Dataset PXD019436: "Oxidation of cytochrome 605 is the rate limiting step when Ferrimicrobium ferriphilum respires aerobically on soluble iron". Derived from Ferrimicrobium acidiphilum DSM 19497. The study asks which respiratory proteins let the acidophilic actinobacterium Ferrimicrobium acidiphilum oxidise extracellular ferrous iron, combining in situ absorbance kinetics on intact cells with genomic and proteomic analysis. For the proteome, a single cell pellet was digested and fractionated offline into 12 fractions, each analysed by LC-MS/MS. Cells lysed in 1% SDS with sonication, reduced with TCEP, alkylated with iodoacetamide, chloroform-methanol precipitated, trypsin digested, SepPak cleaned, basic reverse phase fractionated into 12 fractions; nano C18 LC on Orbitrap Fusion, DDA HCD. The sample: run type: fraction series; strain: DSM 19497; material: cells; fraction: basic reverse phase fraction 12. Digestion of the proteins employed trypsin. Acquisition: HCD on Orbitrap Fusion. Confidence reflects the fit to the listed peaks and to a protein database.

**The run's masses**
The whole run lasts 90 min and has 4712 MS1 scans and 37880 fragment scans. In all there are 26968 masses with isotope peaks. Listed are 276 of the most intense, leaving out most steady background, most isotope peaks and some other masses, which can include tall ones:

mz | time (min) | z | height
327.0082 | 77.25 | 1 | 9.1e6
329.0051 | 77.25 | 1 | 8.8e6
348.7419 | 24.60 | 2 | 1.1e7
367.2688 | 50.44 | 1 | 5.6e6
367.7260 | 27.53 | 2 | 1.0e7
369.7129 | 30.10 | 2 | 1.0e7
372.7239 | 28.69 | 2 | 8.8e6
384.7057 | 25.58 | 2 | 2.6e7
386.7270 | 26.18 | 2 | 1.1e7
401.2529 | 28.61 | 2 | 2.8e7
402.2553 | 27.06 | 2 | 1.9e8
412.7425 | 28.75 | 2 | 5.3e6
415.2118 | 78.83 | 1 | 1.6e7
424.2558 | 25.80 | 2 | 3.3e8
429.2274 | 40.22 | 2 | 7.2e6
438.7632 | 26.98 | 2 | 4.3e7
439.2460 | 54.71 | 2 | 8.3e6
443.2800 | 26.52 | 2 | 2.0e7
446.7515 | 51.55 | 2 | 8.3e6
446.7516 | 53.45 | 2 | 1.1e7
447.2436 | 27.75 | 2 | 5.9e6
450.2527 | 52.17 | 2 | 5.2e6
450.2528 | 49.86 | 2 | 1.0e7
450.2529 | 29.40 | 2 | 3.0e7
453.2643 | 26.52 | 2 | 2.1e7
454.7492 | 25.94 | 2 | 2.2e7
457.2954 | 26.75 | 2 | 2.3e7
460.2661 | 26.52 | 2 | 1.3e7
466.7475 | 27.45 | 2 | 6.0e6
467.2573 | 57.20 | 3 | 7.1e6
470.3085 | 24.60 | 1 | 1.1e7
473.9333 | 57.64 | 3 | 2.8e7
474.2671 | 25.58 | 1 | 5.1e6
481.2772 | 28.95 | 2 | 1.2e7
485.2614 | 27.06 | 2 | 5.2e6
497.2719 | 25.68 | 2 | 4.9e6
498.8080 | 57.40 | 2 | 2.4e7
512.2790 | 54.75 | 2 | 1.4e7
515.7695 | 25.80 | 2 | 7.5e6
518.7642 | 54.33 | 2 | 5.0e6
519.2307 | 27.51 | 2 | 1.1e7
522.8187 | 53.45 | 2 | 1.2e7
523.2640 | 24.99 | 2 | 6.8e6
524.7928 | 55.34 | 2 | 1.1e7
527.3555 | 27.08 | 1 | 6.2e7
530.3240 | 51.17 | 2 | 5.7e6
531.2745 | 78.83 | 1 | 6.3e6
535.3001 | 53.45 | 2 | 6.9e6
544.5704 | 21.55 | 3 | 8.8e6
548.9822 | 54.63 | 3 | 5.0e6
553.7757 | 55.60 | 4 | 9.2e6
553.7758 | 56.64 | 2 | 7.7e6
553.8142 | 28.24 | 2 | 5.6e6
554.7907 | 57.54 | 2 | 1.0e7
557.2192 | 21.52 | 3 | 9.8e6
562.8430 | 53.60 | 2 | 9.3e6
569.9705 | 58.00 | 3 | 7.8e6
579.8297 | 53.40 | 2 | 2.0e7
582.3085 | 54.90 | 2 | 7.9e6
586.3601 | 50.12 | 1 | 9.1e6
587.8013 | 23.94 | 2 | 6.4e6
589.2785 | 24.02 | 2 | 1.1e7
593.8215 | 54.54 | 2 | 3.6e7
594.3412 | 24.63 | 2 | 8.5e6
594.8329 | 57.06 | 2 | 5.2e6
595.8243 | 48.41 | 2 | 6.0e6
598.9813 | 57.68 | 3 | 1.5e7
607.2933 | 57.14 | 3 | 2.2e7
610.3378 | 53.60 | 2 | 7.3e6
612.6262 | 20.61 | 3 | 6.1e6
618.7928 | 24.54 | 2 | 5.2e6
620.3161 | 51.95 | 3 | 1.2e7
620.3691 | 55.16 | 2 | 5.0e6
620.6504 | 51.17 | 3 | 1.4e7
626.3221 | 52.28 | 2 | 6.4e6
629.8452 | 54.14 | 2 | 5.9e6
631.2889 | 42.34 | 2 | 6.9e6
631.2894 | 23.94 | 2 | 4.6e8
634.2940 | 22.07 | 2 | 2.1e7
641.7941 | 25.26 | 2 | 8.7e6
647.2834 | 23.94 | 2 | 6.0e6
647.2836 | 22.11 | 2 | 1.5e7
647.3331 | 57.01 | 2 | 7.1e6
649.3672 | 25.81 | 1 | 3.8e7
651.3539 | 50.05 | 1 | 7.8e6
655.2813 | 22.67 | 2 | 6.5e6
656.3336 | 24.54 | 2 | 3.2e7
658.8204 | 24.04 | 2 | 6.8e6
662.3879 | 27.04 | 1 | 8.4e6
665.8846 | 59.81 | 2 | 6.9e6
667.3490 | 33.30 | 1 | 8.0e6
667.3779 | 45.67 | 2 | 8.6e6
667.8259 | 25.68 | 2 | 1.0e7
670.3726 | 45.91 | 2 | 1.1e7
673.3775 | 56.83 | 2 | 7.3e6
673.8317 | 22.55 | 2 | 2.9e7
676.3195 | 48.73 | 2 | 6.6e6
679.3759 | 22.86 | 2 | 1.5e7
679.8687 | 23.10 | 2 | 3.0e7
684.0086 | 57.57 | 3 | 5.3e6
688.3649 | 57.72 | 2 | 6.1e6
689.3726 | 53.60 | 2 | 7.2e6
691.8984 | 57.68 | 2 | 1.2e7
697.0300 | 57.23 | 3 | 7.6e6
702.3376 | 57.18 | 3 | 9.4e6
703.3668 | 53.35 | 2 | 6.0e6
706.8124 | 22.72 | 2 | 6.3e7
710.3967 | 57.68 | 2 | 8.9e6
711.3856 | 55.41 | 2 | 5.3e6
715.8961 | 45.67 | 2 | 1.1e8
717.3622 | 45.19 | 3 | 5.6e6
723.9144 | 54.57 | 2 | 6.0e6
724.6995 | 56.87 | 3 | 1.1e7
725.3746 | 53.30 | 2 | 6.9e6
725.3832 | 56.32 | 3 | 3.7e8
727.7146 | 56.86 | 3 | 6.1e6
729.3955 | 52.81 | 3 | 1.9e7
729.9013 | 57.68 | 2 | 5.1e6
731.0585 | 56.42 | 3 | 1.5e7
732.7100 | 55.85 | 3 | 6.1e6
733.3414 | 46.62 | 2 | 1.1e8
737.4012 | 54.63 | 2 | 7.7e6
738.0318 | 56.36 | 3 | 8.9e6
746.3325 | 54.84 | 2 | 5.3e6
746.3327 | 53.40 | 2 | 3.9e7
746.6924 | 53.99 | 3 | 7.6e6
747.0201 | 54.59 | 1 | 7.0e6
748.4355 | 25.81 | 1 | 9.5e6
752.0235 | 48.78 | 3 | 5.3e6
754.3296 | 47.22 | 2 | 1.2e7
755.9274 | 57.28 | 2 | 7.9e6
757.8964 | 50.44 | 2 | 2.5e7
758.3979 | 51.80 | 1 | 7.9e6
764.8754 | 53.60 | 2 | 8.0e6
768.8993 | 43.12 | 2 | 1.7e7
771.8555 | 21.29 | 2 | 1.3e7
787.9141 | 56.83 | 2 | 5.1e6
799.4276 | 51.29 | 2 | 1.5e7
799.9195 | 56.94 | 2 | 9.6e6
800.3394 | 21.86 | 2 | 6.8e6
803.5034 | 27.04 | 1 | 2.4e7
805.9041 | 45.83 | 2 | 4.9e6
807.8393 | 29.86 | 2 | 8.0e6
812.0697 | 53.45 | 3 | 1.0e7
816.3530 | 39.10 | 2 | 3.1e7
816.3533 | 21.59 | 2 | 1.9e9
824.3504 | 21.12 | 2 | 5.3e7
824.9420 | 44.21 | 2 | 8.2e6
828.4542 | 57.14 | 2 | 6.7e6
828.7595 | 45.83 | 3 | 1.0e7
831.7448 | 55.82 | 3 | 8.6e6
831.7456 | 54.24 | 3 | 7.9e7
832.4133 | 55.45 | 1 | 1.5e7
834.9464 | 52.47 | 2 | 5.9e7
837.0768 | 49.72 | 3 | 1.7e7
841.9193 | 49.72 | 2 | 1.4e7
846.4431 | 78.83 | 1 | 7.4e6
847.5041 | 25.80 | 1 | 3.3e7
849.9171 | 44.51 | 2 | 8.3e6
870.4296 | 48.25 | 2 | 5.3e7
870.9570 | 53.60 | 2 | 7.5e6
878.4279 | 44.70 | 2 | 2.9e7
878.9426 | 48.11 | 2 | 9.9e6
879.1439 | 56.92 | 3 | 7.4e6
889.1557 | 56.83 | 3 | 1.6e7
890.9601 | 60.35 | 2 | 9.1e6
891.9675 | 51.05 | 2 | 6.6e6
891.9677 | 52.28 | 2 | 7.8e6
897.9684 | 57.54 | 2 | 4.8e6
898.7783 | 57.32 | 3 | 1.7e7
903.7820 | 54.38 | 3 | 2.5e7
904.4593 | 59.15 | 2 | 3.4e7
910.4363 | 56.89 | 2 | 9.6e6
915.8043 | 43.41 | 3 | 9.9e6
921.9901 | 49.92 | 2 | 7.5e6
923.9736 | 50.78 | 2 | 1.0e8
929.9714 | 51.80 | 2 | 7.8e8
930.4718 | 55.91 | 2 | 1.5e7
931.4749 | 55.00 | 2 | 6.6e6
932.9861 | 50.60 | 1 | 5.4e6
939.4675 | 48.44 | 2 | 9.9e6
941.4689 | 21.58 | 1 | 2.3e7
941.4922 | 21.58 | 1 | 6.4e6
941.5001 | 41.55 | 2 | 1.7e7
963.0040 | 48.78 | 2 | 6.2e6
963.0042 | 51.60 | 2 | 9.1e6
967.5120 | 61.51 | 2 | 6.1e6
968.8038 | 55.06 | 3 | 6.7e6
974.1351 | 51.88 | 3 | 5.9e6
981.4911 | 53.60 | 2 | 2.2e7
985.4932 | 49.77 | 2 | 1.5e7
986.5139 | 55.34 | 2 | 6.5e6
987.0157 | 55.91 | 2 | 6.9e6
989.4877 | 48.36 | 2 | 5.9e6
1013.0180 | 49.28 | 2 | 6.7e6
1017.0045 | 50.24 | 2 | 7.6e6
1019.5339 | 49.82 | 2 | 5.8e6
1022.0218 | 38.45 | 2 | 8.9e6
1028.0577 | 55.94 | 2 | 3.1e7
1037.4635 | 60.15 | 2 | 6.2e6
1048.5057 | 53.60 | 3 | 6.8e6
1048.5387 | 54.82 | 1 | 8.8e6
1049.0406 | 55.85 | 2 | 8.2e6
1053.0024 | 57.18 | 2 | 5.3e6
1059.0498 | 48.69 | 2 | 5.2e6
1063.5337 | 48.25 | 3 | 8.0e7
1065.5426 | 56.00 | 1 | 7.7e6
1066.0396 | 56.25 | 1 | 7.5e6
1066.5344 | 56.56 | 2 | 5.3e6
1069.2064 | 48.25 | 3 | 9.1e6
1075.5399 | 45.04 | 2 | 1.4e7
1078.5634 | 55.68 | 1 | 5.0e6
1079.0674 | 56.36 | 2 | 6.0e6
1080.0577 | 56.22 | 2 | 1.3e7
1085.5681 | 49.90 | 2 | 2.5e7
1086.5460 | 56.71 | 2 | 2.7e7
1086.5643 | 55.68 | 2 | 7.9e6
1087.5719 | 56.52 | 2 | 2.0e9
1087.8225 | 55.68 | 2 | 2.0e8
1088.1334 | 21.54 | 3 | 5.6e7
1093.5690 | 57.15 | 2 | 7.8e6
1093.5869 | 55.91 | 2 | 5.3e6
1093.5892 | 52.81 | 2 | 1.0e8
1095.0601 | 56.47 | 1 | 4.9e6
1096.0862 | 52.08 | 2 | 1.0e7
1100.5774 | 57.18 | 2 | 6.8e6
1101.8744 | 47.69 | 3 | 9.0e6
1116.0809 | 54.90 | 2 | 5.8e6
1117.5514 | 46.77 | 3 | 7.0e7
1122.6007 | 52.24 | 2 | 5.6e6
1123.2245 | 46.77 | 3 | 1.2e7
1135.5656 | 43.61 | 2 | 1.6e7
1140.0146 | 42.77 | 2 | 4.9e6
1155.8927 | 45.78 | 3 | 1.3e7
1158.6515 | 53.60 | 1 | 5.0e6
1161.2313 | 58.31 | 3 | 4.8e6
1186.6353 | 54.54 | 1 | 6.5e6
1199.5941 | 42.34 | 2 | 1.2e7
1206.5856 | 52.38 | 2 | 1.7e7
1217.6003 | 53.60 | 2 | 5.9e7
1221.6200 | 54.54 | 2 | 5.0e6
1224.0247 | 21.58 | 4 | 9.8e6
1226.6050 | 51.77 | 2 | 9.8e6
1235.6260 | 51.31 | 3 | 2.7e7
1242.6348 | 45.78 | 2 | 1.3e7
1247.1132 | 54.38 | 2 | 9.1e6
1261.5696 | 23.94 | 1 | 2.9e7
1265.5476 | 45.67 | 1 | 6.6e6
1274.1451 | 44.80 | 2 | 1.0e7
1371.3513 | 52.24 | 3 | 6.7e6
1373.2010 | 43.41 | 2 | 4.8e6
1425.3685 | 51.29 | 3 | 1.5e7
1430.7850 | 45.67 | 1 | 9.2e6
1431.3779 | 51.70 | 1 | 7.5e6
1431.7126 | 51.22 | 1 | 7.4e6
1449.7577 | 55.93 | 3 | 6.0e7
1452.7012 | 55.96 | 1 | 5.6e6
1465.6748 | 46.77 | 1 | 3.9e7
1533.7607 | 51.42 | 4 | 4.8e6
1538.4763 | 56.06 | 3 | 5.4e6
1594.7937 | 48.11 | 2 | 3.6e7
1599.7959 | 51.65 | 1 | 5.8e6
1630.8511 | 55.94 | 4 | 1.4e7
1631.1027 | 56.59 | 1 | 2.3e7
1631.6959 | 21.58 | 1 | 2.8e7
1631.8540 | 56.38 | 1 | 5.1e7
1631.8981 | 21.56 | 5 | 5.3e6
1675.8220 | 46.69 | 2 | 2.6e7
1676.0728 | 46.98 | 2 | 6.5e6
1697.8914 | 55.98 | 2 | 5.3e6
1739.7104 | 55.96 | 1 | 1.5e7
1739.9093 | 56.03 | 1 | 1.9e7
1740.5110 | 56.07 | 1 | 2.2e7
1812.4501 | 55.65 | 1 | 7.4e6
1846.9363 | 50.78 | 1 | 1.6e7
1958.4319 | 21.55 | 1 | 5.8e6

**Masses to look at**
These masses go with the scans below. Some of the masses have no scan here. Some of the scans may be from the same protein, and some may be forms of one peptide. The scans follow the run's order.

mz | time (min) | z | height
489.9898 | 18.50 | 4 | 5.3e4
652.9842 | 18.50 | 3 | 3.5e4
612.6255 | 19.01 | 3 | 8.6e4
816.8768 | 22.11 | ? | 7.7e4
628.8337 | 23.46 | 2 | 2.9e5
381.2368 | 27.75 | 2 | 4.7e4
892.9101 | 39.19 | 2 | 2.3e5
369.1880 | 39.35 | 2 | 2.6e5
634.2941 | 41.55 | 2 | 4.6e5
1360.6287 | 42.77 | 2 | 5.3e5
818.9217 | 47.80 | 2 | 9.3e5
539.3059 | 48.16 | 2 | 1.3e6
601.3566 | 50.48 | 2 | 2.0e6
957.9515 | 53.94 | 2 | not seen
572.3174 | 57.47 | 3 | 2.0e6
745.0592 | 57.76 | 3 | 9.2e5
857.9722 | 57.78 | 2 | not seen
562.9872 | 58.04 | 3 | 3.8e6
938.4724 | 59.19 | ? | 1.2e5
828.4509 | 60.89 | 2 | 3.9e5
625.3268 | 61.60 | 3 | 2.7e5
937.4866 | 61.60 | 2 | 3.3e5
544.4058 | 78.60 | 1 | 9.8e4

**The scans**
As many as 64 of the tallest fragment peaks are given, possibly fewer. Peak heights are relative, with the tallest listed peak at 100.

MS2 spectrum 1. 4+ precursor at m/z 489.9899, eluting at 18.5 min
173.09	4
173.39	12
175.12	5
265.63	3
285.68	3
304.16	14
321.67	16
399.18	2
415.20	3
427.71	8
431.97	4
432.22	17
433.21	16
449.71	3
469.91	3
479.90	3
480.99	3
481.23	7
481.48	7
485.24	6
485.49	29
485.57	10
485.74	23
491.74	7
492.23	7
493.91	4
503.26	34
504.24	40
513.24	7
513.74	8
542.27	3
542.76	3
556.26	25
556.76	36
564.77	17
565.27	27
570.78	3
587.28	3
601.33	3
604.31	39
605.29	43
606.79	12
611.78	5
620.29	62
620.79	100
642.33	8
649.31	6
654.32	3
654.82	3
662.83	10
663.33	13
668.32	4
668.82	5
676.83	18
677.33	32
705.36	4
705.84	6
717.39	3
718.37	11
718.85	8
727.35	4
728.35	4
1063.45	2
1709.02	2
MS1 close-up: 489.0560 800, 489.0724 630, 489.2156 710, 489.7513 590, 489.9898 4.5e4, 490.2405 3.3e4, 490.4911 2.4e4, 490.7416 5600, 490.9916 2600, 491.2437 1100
Fragment assignments:
173.09: internal-TA
175.12: y1
304.16: y2
321.67: b5++
415.20: y3-H2O
433.21: y3
485.24: b12+++
485.49: p-H2O++++
485.57: b12+++ M+1
485.74: p-NH3++++
491.74: b8++
504.24: y4
556.26: b9++
587.28: y5-H2O
605.29: y5
611.78: b10-NH3++
620.29: b10++
642.33: b5
649.31: y11-H2O++
668.32: b11-NH3++
668.82: b11-NH3++ M+1
676.83: b11++
718.37: y6
718.85: b12-NH3++
727.35: b12++
Candidate: VDRRDPNEEQLTAQ(deam)ER
Probability: 55%
Alternative assignments: VDRRDPN(deam)EEQLTAQER (35%)
The fragments leave the site open.

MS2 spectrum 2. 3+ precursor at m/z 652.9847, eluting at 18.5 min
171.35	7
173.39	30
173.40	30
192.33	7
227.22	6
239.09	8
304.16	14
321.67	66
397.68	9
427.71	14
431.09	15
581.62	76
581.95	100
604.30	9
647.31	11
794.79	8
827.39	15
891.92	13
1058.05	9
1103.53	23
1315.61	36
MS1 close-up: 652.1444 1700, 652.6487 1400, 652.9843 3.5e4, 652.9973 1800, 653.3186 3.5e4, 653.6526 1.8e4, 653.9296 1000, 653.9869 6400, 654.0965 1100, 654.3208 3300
Fragment assignments:
304.16: y2
321.67: b5++
427.71: b7++
581.62: y14+++
581.95: y14+++ M+1
604.30: y5
647.31: p-NH3+++
827.39: b14++
891.92: b15++
1103.53: y9
1315.61: y11
Candidate: VDRRDPN(deam)EEQLTAQER
Probability: 85%

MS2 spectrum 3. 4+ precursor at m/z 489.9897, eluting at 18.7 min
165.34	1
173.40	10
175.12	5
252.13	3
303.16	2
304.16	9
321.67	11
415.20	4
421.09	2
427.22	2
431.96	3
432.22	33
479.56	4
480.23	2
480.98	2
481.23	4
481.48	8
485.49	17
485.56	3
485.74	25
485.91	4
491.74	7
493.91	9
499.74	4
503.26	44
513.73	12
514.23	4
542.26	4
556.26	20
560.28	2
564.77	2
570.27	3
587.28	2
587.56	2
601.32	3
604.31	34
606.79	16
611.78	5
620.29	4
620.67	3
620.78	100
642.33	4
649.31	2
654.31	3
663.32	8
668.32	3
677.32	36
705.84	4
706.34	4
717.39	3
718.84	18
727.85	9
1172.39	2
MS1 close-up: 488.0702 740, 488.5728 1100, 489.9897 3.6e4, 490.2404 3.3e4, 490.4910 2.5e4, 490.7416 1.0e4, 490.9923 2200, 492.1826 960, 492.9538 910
The same neutral mass as scan 2, in a different charge state and at about the same time. A modification may sit on another residue here, which would move the fragments between the two sites. Recurring here: scan 2's b5++, y2 and y5.
Fragment assignments:
175.12: y1
252.13: y4++
304.16: y2
321.67: b5++
415.20: y3-NH3
427.22: b7++
432.22: y3
485.49: p-H2O++++
485.56: b12+++
485.74: p-NH3++++
491.74: b8++
503.26: y4
556.26: b9++
587.28: y5-NH3
604.31: y5
611.78: b10-H2O++
620.78: b10++
642.33: b5
649.31: y11-H2O++
668.32: b11-H2O++
677.32: b11++
717.39: y6
718.84: b12-H2O++
727.85: b12++
Candidate: VDRRDPNEEQ(deam)LTAQER
Probability: 99%

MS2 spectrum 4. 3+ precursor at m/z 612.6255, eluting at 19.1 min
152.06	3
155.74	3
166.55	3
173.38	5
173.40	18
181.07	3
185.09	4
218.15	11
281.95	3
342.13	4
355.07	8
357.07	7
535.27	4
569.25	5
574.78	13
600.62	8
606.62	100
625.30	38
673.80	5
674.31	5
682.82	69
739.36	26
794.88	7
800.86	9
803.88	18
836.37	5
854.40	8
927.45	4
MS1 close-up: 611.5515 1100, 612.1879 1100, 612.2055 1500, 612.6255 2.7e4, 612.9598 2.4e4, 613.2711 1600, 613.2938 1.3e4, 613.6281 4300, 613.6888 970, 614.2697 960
Fragment assignments:
218.15: y2
342.13: b3-NH3
535.27: y5
569.25: b5-H2O
574.78: y11++
606.62: p-H2O+++
625.30: y12++
682.82: y13++
739.36: y14++
794.88: y15-H2O++
800.86: b15-H2O++
803.88: y15++
854.40: y16++
Candidate: QTEIDTGDREGVTSEAK
Probability: 99%

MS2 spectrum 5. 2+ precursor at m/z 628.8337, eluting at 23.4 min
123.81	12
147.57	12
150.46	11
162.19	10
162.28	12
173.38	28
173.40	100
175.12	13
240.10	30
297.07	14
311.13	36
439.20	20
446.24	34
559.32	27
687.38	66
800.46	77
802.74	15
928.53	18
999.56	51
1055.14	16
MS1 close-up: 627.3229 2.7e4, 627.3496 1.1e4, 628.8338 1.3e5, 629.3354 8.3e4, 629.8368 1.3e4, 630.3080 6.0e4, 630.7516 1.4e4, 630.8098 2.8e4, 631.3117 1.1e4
Fragment assignments:
175.12: y1
240.10: b2-H2O
311.13: b3-H2O
439.20: b4-H2O
446.24: y4
559.32: y5
687.38: y6
800.46: y7
928.53: y8
999.56: y9
Candidate: EQAQLQIAAER
Probability: 99%

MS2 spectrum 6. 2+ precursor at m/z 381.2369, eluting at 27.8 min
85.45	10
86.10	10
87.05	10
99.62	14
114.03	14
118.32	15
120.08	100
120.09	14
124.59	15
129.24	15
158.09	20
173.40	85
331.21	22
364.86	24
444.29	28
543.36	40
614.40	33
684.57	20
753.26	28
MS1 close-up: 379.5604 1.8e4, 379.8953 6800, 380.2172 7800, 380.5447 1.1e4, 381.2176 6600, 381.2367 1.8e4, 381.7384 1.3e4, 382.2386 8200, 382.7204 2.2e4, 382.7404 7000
Fragment assignments:
86.10: imm. L/I
120.08: imm. F
158.09: y1-NH3
331.21: y3
444.29: y4
543.36: y5
614.40: y6
Candidate: FAVIGVR
Probability: 99%

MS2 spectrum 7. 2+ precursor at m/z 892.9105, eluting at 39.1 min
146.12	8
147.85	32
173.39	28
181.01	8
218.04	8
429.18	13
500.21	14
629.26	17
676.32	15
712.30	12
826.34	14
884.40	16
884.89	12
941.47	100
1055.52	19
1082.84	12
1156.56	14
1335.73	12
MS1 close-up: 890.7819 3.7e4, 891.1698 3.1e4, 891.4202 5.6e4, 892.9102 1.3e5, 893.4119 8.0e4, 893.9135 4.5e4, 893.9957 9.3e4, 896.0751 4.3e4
Fragment assignments: -
Candidate: no peptide assigned

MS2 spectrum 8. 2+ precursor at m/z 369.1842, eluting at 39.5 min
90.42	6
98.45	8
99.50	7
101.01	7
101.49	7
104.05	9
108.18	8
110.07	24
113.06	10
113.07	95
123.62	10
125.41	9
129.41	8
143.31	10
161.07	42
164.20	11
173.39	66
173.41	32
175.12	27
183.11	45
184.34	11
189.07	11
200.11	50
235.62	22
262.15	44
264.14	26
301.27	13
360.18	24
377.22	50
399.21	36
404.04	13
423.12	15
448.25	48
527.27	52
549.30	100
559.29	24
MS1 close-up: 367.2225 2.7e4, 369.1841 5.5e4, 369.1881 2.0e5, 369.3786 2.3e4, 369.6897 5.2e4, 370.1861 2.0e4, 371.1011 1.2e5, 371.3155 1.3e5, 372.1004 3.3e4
Fragment assignments:
104.05: imm. M
161.07: a2
175.12: y1
189.07: b2
360.18: p-H2O++
377.22: y3
448.25: y4
549.30: y5
Candidate: GMTATTR
Probability: 95%

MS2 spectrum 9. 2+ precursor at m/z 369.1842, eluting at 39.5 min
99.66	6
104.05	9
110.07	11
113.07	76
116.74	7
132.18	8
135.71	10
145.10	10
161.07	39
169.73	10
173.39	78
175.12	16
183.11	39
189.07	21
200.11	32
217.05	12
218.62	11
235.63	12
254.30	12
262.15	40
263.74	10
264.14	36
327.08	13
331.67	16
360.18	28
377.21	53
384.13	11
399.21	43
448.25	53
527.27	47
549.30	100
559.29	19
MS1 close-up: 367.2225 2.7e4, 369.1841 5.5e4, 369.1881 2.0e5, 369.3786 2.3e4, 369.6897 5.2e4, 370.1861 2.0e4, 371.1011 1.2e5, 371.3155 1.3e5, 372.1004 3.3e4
The same precursor as scan 8 and at about the same time. The peaks in common include that scan's b2, y1, y3, y4 and y5.
Fragment assignments:
104.05: imm. M
161.07: a2
175.12: y1
189.07: b2
331.67: y6-H2O++
377.21: y3
448.25: y4
549.30: y5
Candidate: GMTATTR
Probability: 98%

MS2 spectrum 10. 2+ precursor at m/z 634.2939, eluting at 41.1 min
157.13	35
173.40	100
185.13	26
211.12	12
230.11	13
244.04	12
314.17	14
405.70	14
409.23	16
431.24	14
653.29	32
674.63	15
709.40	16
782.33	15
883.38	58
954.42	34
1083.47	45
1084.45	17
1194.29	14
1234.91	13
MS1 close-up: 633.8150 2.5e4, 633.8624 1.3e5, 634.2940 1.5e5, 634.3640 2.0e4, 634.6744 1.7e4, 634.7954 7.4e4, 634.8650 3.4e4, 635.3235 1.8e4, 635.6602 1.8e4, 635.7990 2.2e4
Fragment assignments:
157.13: a2
185.13: b2
314.17: b3
409.23: y3
653.29: y5
782.33: y6
883.38: y7
954.42: y8
1083.47: y9
Candidate: ALEATEEDYAR
Probability: 99%

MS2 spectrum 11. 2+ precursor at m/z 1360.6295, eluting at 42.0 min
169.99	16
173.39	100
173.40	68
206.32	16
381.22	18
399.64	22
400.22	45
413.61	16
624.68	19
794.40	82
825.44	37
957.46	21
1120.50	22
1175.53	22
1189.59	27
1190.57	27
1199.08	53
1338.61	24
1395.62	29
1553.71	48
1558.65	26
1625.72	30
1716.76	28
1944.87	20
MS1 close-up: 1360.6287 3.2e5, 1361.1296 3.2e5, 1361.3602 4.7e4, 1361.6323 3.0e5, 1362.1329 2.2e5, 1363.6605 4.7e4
Fragment assignments: -
Candidate: none found

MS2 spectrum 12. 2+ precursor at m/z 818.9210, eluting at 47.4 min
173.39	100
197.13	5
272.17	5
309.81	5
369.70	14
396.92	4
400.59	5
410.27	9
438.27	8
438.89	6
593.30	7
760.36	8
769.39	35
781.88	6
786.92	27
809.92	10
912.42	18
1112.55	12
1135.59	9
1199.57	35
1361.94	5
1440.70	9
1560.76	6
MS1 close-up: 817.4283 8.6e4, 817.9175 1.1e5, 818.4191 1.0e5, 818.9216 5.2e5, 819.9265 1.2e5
Fragment assignments:
197.13: b2
272.17: y2
410.27: a5
438.27: b5
593.30: y5
769.39: y15++
786.92: p-CH4SO++
809.92: p-H2O++
912.42: y8
1112.55: y10
1199.57: y11
1440.70: y14
Candidate: VPAGISSLTM(ox)AYSAPR
Probability: 90%

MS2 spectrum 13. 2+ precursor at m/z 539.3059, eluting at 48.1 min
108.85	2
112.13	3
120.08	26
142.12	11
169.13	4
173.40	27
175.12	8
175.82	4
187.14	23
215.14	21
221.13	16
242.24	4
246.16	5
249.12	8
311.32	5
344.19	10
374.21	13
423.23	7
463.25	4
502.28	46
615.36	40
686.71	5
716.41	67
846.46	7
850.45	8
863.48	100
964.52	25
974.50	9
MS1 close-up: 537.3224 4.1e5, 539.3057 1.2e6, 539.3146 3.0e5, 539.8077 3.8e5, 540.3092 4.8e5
Fragment assignments:
120.08: imm. F
175.12: y1
187.14: a2
215.14: b2
221.13: internal-TF-CO
246.16: y2
249.12: internal-TF
344.19: b3-H2O
374.21: y3
423.23: y7-H2O++
463.25: b4
502.28: y4
615.36: y5
716.41: y6
846.46: y7-NH3
863.48: y7
964.52: y8
Candidate: LTFTLQQAR
Probability: 99%

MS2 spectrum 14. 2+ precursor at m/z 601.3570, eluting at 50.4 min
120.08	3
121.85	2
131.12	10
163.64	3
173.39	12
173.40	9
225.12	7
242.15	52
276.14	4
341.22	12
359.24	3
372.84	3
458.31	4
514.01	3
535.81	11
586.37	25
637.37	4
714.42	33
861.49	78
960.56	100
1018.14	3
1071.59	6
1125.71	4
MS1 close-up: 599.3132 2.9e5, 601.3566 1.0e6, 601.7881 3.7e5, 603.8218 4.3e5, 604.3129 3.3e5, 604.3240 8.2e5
Fragment assignments:
120.08: imm. F
225.12: b2-NH3
242.15: b2
276.14: internal-FQ
341.22: b3
359.24: y3
458.31: y4
586.37: y6
714.42: y7
861.49: y8
960.56: y9
1071.59: y10-NH3
Candidate: IQVFQGAVIAR
Probability: 99%

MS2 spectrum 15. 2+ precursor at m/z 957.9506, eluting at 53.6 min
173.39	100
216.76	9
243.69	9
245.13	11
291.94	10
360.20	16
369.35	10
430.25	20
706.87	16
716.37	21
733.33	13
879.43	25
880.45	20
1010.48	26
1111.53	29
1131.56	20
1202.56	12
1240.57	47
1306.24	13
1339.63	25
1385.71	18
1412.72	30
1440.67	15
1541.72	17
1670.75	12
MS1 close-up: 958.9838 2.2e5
Fragment assignments:
245.13: b2
360.20: y3
716.37: y7
879.43: y8
1010.48: y9
1240.57: y11
1339.63: y12
1440.67: b13
1541.72: y14
1670.75: y15
Candidate: MIETTVETMYAAVDANR
Probability: 99%

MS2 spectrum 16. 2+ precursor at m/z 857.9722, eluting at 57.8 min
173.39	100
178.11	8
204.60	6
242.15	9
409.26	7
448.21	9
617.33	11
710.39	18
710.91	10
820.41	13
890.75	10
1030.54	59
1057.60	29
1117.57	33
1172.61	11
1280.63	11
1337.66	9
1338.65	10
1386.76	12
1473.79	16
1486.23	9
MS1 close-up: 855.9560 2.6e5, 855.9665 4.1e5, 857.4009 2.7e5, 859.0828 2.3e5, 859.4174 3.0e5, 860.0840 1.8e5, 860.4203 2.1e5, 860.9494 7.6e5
Fragment assignments:
242.15: b2
1057.60: y9
1172.61: y10
1386.76: y12
1473.79: y13
Candidate: IQSTLDPSLISLYHK
Probability: 90%

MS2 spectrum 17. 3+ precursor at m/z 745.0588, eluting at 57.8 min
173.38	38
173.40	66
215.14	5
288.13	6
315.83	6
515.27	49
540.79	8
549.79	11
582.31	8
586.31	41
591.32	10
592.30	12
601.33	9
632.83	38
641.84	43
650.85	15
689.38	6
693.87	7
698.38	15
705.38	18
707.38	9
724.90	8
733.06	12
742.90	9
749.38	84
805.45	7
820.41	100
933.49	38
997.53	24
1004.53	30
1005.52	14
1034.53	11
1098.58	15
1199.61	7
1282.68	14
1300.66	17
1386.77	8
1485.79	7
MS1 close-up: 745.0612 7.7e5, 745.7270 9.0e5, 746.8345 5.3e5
Fragment assignments:
215.14: internal-TL
515.27: y4
540.79: b10-H2O++
549.79: b10++
586.31: y5
591.32: b11-H2O++
641.84: b12-H2O++
650.85: b12++
698.38: b13-H2O++
707.38: b13++
742.90: b14++
749.38: y6
820.41: y7
933.49: y8
997.53: b9
1034.53: y9
1098.58: b10
1199.61: b11
1282.68: b12-H2O
1300.66: b12
Candidate: LDVQ(deam)RPSTVTTTLAYAPGWR
Probability: 75%

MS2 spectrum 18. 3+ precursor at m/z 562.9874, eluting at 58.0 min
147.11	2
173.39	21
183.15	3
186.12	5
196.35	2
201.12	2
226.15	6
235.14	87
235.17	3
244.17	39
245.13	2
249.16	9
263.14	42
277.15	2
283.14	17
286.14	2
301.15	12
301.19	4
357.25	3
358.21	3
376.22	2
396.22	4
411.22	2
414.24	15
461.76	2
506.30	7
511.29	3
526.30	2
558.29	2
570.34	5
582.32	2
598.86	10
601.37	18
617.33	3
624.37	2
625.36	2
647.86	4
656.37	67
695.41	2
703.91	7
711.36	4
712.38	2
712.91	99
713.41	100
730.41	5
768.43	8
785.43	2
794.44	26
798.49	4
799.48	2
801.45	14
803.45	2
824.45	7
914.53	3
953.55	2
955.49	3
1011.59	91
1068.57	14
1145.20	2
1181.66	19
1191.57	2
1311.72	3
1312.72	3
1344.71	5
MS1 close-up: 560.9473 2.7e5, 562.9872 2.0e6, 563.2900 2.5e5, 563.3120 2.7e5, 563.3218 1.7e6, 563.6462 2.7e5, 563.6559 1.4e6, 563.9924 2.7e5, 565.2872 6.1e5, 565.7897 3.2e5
Fragment assignments:
147.11: y1
186.12: internal-GK
226.15: y2-H2O
235.14: a2
244.17: y2
245.13: b2-H2O
249.16: internal-YI-CO
263.14: b2
277.15: internal-YI
286.14: internal-IN(deam)G
301.15: internal-N(deam)GK
301.19: y5++
357.25: y3
358.21: b3-H2O
376.22: b3
411.22: internal-PIAE
414.24: internal-IN(deam)GK
506.30: y9++
570.34: y10++
598.86: y11++
601.37: y5
647.86: y12-NH3++
656.37: y12++
703.91: y13-H2O++
712.91: y13++
713.41: y13++ M+1
730.41: y6
785.43: y14-H2O++
794.44: y14++
801.45: y7
914.53: y8
1011.59: y9
1068.57: b10-H2O
1311.72: y12
1312.72: y12 M+1
Candidate: VYIN(deam)GKPIAEPFLPK
Probability: 99%

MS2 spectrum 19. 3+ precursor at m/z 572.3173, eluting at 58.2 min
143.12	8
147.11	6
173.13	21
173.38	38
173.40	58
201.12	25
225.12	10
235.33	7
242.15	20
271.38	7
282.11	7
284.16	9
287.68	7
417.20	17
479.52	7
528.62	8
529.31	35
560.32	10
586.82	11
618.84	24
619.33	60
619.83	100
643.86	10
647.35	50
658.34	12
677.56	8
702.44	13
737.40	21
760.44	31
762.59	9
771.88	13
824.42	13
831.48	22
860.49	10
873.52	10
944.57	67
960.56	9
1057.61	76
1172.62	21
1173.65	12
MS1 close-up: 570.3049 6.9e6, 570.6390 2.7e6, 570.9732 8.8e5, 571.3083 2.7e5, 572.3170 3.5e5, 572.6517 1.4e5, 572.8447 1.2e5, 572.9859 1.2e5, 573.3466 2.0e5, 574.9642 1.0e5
The same neutral mass as scan 16, at another charge and at about the same time. Shared peaks include scan 16's b2, y9 and y10.
Fragment assignments:
147.11: y1
225.12: b2-NH3
242.15: b2
417.20: internal-STLD
529.31: y9++
560.32: y4
586.82: y10++
647.35: y5
658.34: b6
737.40: y13++
760.44: y6
824.42: b8-H2O
873.52: y7
960.56: y8
1057.61: y9
1172.62: y10
Candidate: IQSTLDPSLISLYHK
Probability: 99%

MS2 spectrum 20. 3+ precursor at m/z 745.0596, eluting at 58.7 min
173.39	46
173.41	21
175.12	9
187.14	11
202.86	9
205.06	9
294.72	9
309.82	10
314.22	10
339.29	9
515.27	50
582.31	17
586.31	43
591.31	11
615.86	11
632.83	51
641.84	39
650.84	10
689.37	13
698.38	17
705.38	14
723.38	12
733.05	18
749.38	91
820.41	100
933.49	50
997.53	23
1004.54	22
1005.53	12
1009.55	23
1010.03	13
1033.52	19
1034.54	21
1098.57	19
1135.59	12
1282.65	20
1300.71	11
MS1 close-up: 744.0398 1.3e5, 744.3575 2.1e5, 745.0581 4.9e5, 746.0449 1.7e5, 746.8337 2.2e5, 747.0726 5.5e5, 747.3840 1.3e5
Fragment assignments:
175.12: y1
515.27: y4
586.31: y5
591.31: b11-H2O++
641.84: b12-H2O++
650.84: b12++
698.38: b13-H2O++
749.38: y6
820.41: y7
933.49: y8
997.53: b9
1034.54: y9
1098.57: b10
1135.59: y10
1282.65: b12-H2O
Candidate: LDVQ(deam)RPSTVTTTLAYAPGWR
Probability: 75%

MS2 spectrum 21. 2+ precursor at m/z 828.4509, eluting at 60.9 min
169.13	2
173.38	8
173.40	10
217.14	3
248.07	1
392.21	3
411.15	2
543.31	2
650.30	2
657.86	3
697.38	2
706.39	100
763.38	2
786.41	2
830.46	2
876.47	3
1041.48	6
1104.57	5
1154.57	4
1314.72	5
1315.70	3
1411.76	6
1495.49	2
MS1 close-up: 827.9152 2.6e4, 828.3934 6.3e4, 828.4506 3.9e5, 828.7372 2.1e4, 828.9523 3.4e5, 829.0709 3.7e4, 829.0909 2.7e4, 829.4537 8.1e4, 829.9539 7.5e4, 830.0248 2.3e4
Fragment assignments:
217.14: a2
392.21: y4
650.30: y6
657.86: y12++
697.38: y13-H2O++
706.39: y13++
763.38: y7
876.47: y8
1104.57: y10
1314.72: y12
1411.76: y13
Candidate: LMPPIEVLLEETGSK
Probability: 99%

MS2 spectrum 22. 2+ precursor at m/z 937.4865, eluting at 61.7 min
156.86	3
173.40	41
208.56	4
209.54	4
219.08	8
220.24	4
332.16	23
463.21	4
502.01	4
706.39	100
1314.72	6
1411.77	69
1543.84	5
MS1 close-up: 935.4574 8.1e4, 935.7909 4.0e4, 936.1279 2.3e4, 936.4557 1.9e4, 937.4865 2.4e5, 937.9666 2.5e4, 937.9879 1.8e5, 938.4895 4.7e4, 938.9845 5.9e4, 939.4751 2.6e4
Against scan 21, this peptide measures about 218.07 Da heavier. The peaks in common include that scan's y12, y13 and y13++.
Fragment assignments:
219.08: b2
332.16: b3
463.21: b4
706.39: y13++
1314.72: y12
1411.77: y13
Candidate: SMLMPPIEVLLEETGSK
Probability: 90%

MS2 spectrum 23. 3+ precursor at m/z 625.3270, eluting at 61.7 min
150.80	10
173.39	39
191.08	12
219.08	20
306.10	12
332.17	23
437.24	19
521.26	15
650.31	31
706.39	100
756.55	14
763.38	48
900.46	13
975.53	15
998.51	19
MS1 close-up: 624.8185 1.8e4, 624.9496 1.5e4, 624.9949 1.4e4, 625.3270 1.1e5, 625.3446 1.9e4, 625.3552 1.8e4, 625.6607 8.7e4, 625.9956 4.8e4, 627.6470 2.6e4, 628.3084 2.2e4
Same neutral mass as scan 22, in a different charge state and at about the same time. Recurring here: that scan's b2, b3 and y13++.
Fragment assignments:
191.08: a2
219.08: b2
332.17: b3
437.24: internal-PPIE
521.26: y5
650.31: y6
706.39: y13++
763.38: y7
975.53: y9
998.51: b9
Candidate: SMLMPPIEVLLEETGSK
Probability: 99%

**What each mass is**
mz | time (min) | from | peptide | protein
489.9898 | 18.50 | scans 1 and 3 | VDRRDPNEEQ(deam)LTAQER | mpa
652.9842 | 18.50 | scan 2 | VDRRDPN(deam)EEQLTAQER | mpa
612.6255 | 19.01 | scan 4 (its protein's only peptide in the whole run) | QTEIDTGDREGVTSEAK | Transposase (A0A0D8FSQ1) (rests on one peptide)
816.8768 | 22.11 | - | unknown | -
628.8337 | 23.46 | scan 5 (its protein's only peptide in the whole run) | EQAQLQIAAER | atpF (rests on one peptide)
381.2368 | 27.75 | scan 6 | FAVIGVR | mpa
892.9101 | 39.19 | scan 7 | unknown | -
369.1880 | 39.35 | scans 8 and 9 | GMTATTR | T4-like virus tail tube protein gp19 (A0A0D8FVS7)
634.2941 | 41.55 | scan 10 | ALEATEEDYAR | proA
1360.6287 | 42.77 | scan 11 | unknown | -
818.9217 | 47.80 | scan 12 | VPAGISSLTM(ox)AYSAPR | Bacterial membrane protein YfhO (A0A0D8FXK0)
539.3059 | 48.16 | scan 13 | LTFTLQQAR | mpa
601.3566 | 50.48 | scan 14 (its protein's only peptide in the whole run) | IQVFQGAVIAR | rplS (rests on one peptide)
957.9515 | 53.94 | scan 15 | MIETTVETMYAAVDANR | mpa
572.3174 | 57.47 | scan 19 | IQSTLDPSLISLYHK | Bacterial membrane protein YfhO (A0A0D8FXK0)
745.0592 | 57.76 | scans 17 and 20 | LDVQ(deam)RPSTVTTTLAYAPGWR (uncertain) | Bacterial membrane protein YfhO (A0A0D8FXK0), if the peptide is right
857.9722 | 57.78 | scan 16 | IQSTLDPSLISLYHK | Bacterial membrane protein YfhO (A0A0D8FXK0)
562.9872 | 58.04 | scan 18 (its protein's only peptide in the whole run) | VYIN(deam)GKPIAEPFLPK | sipT (rests on one peptide)
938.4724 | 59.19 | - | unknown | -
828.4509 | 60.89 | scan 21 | LMPPIEVLLEETGSK | rpoZ
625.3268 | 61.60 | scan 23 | SMLMPPIEVLLEETGSK | rpoZ
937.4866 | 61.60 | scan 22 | SMLMPPIEVLLEETGSK | rpoZ
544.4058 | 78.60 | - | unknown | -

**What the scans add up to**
- Scans 1, 2, 3, 6, 13 and 15: 4 peptides of AAA ATPase forming ring-shaped complexes (mpa, A0A0D8FXC0). These scans cover residues 2-17, 65-73, 139-145 and 451-467 of its 582 residues.
- Scans 12, 16 and 19: 2 peptides of Bacterial membrane protein YfhO (FEAC_03120, A0A0D8FXK0). These scans cover residues 583-597 and 829-844 of its 874 residues. Scans 17 and 20 may belong here too.
- Scans 21, 22 and 23: 2 peptides of DNA-directed RNA polymerase subunit omega (rpoZ, A0A0D8FST9). These scans cover residues 6-22 of its 95 residues.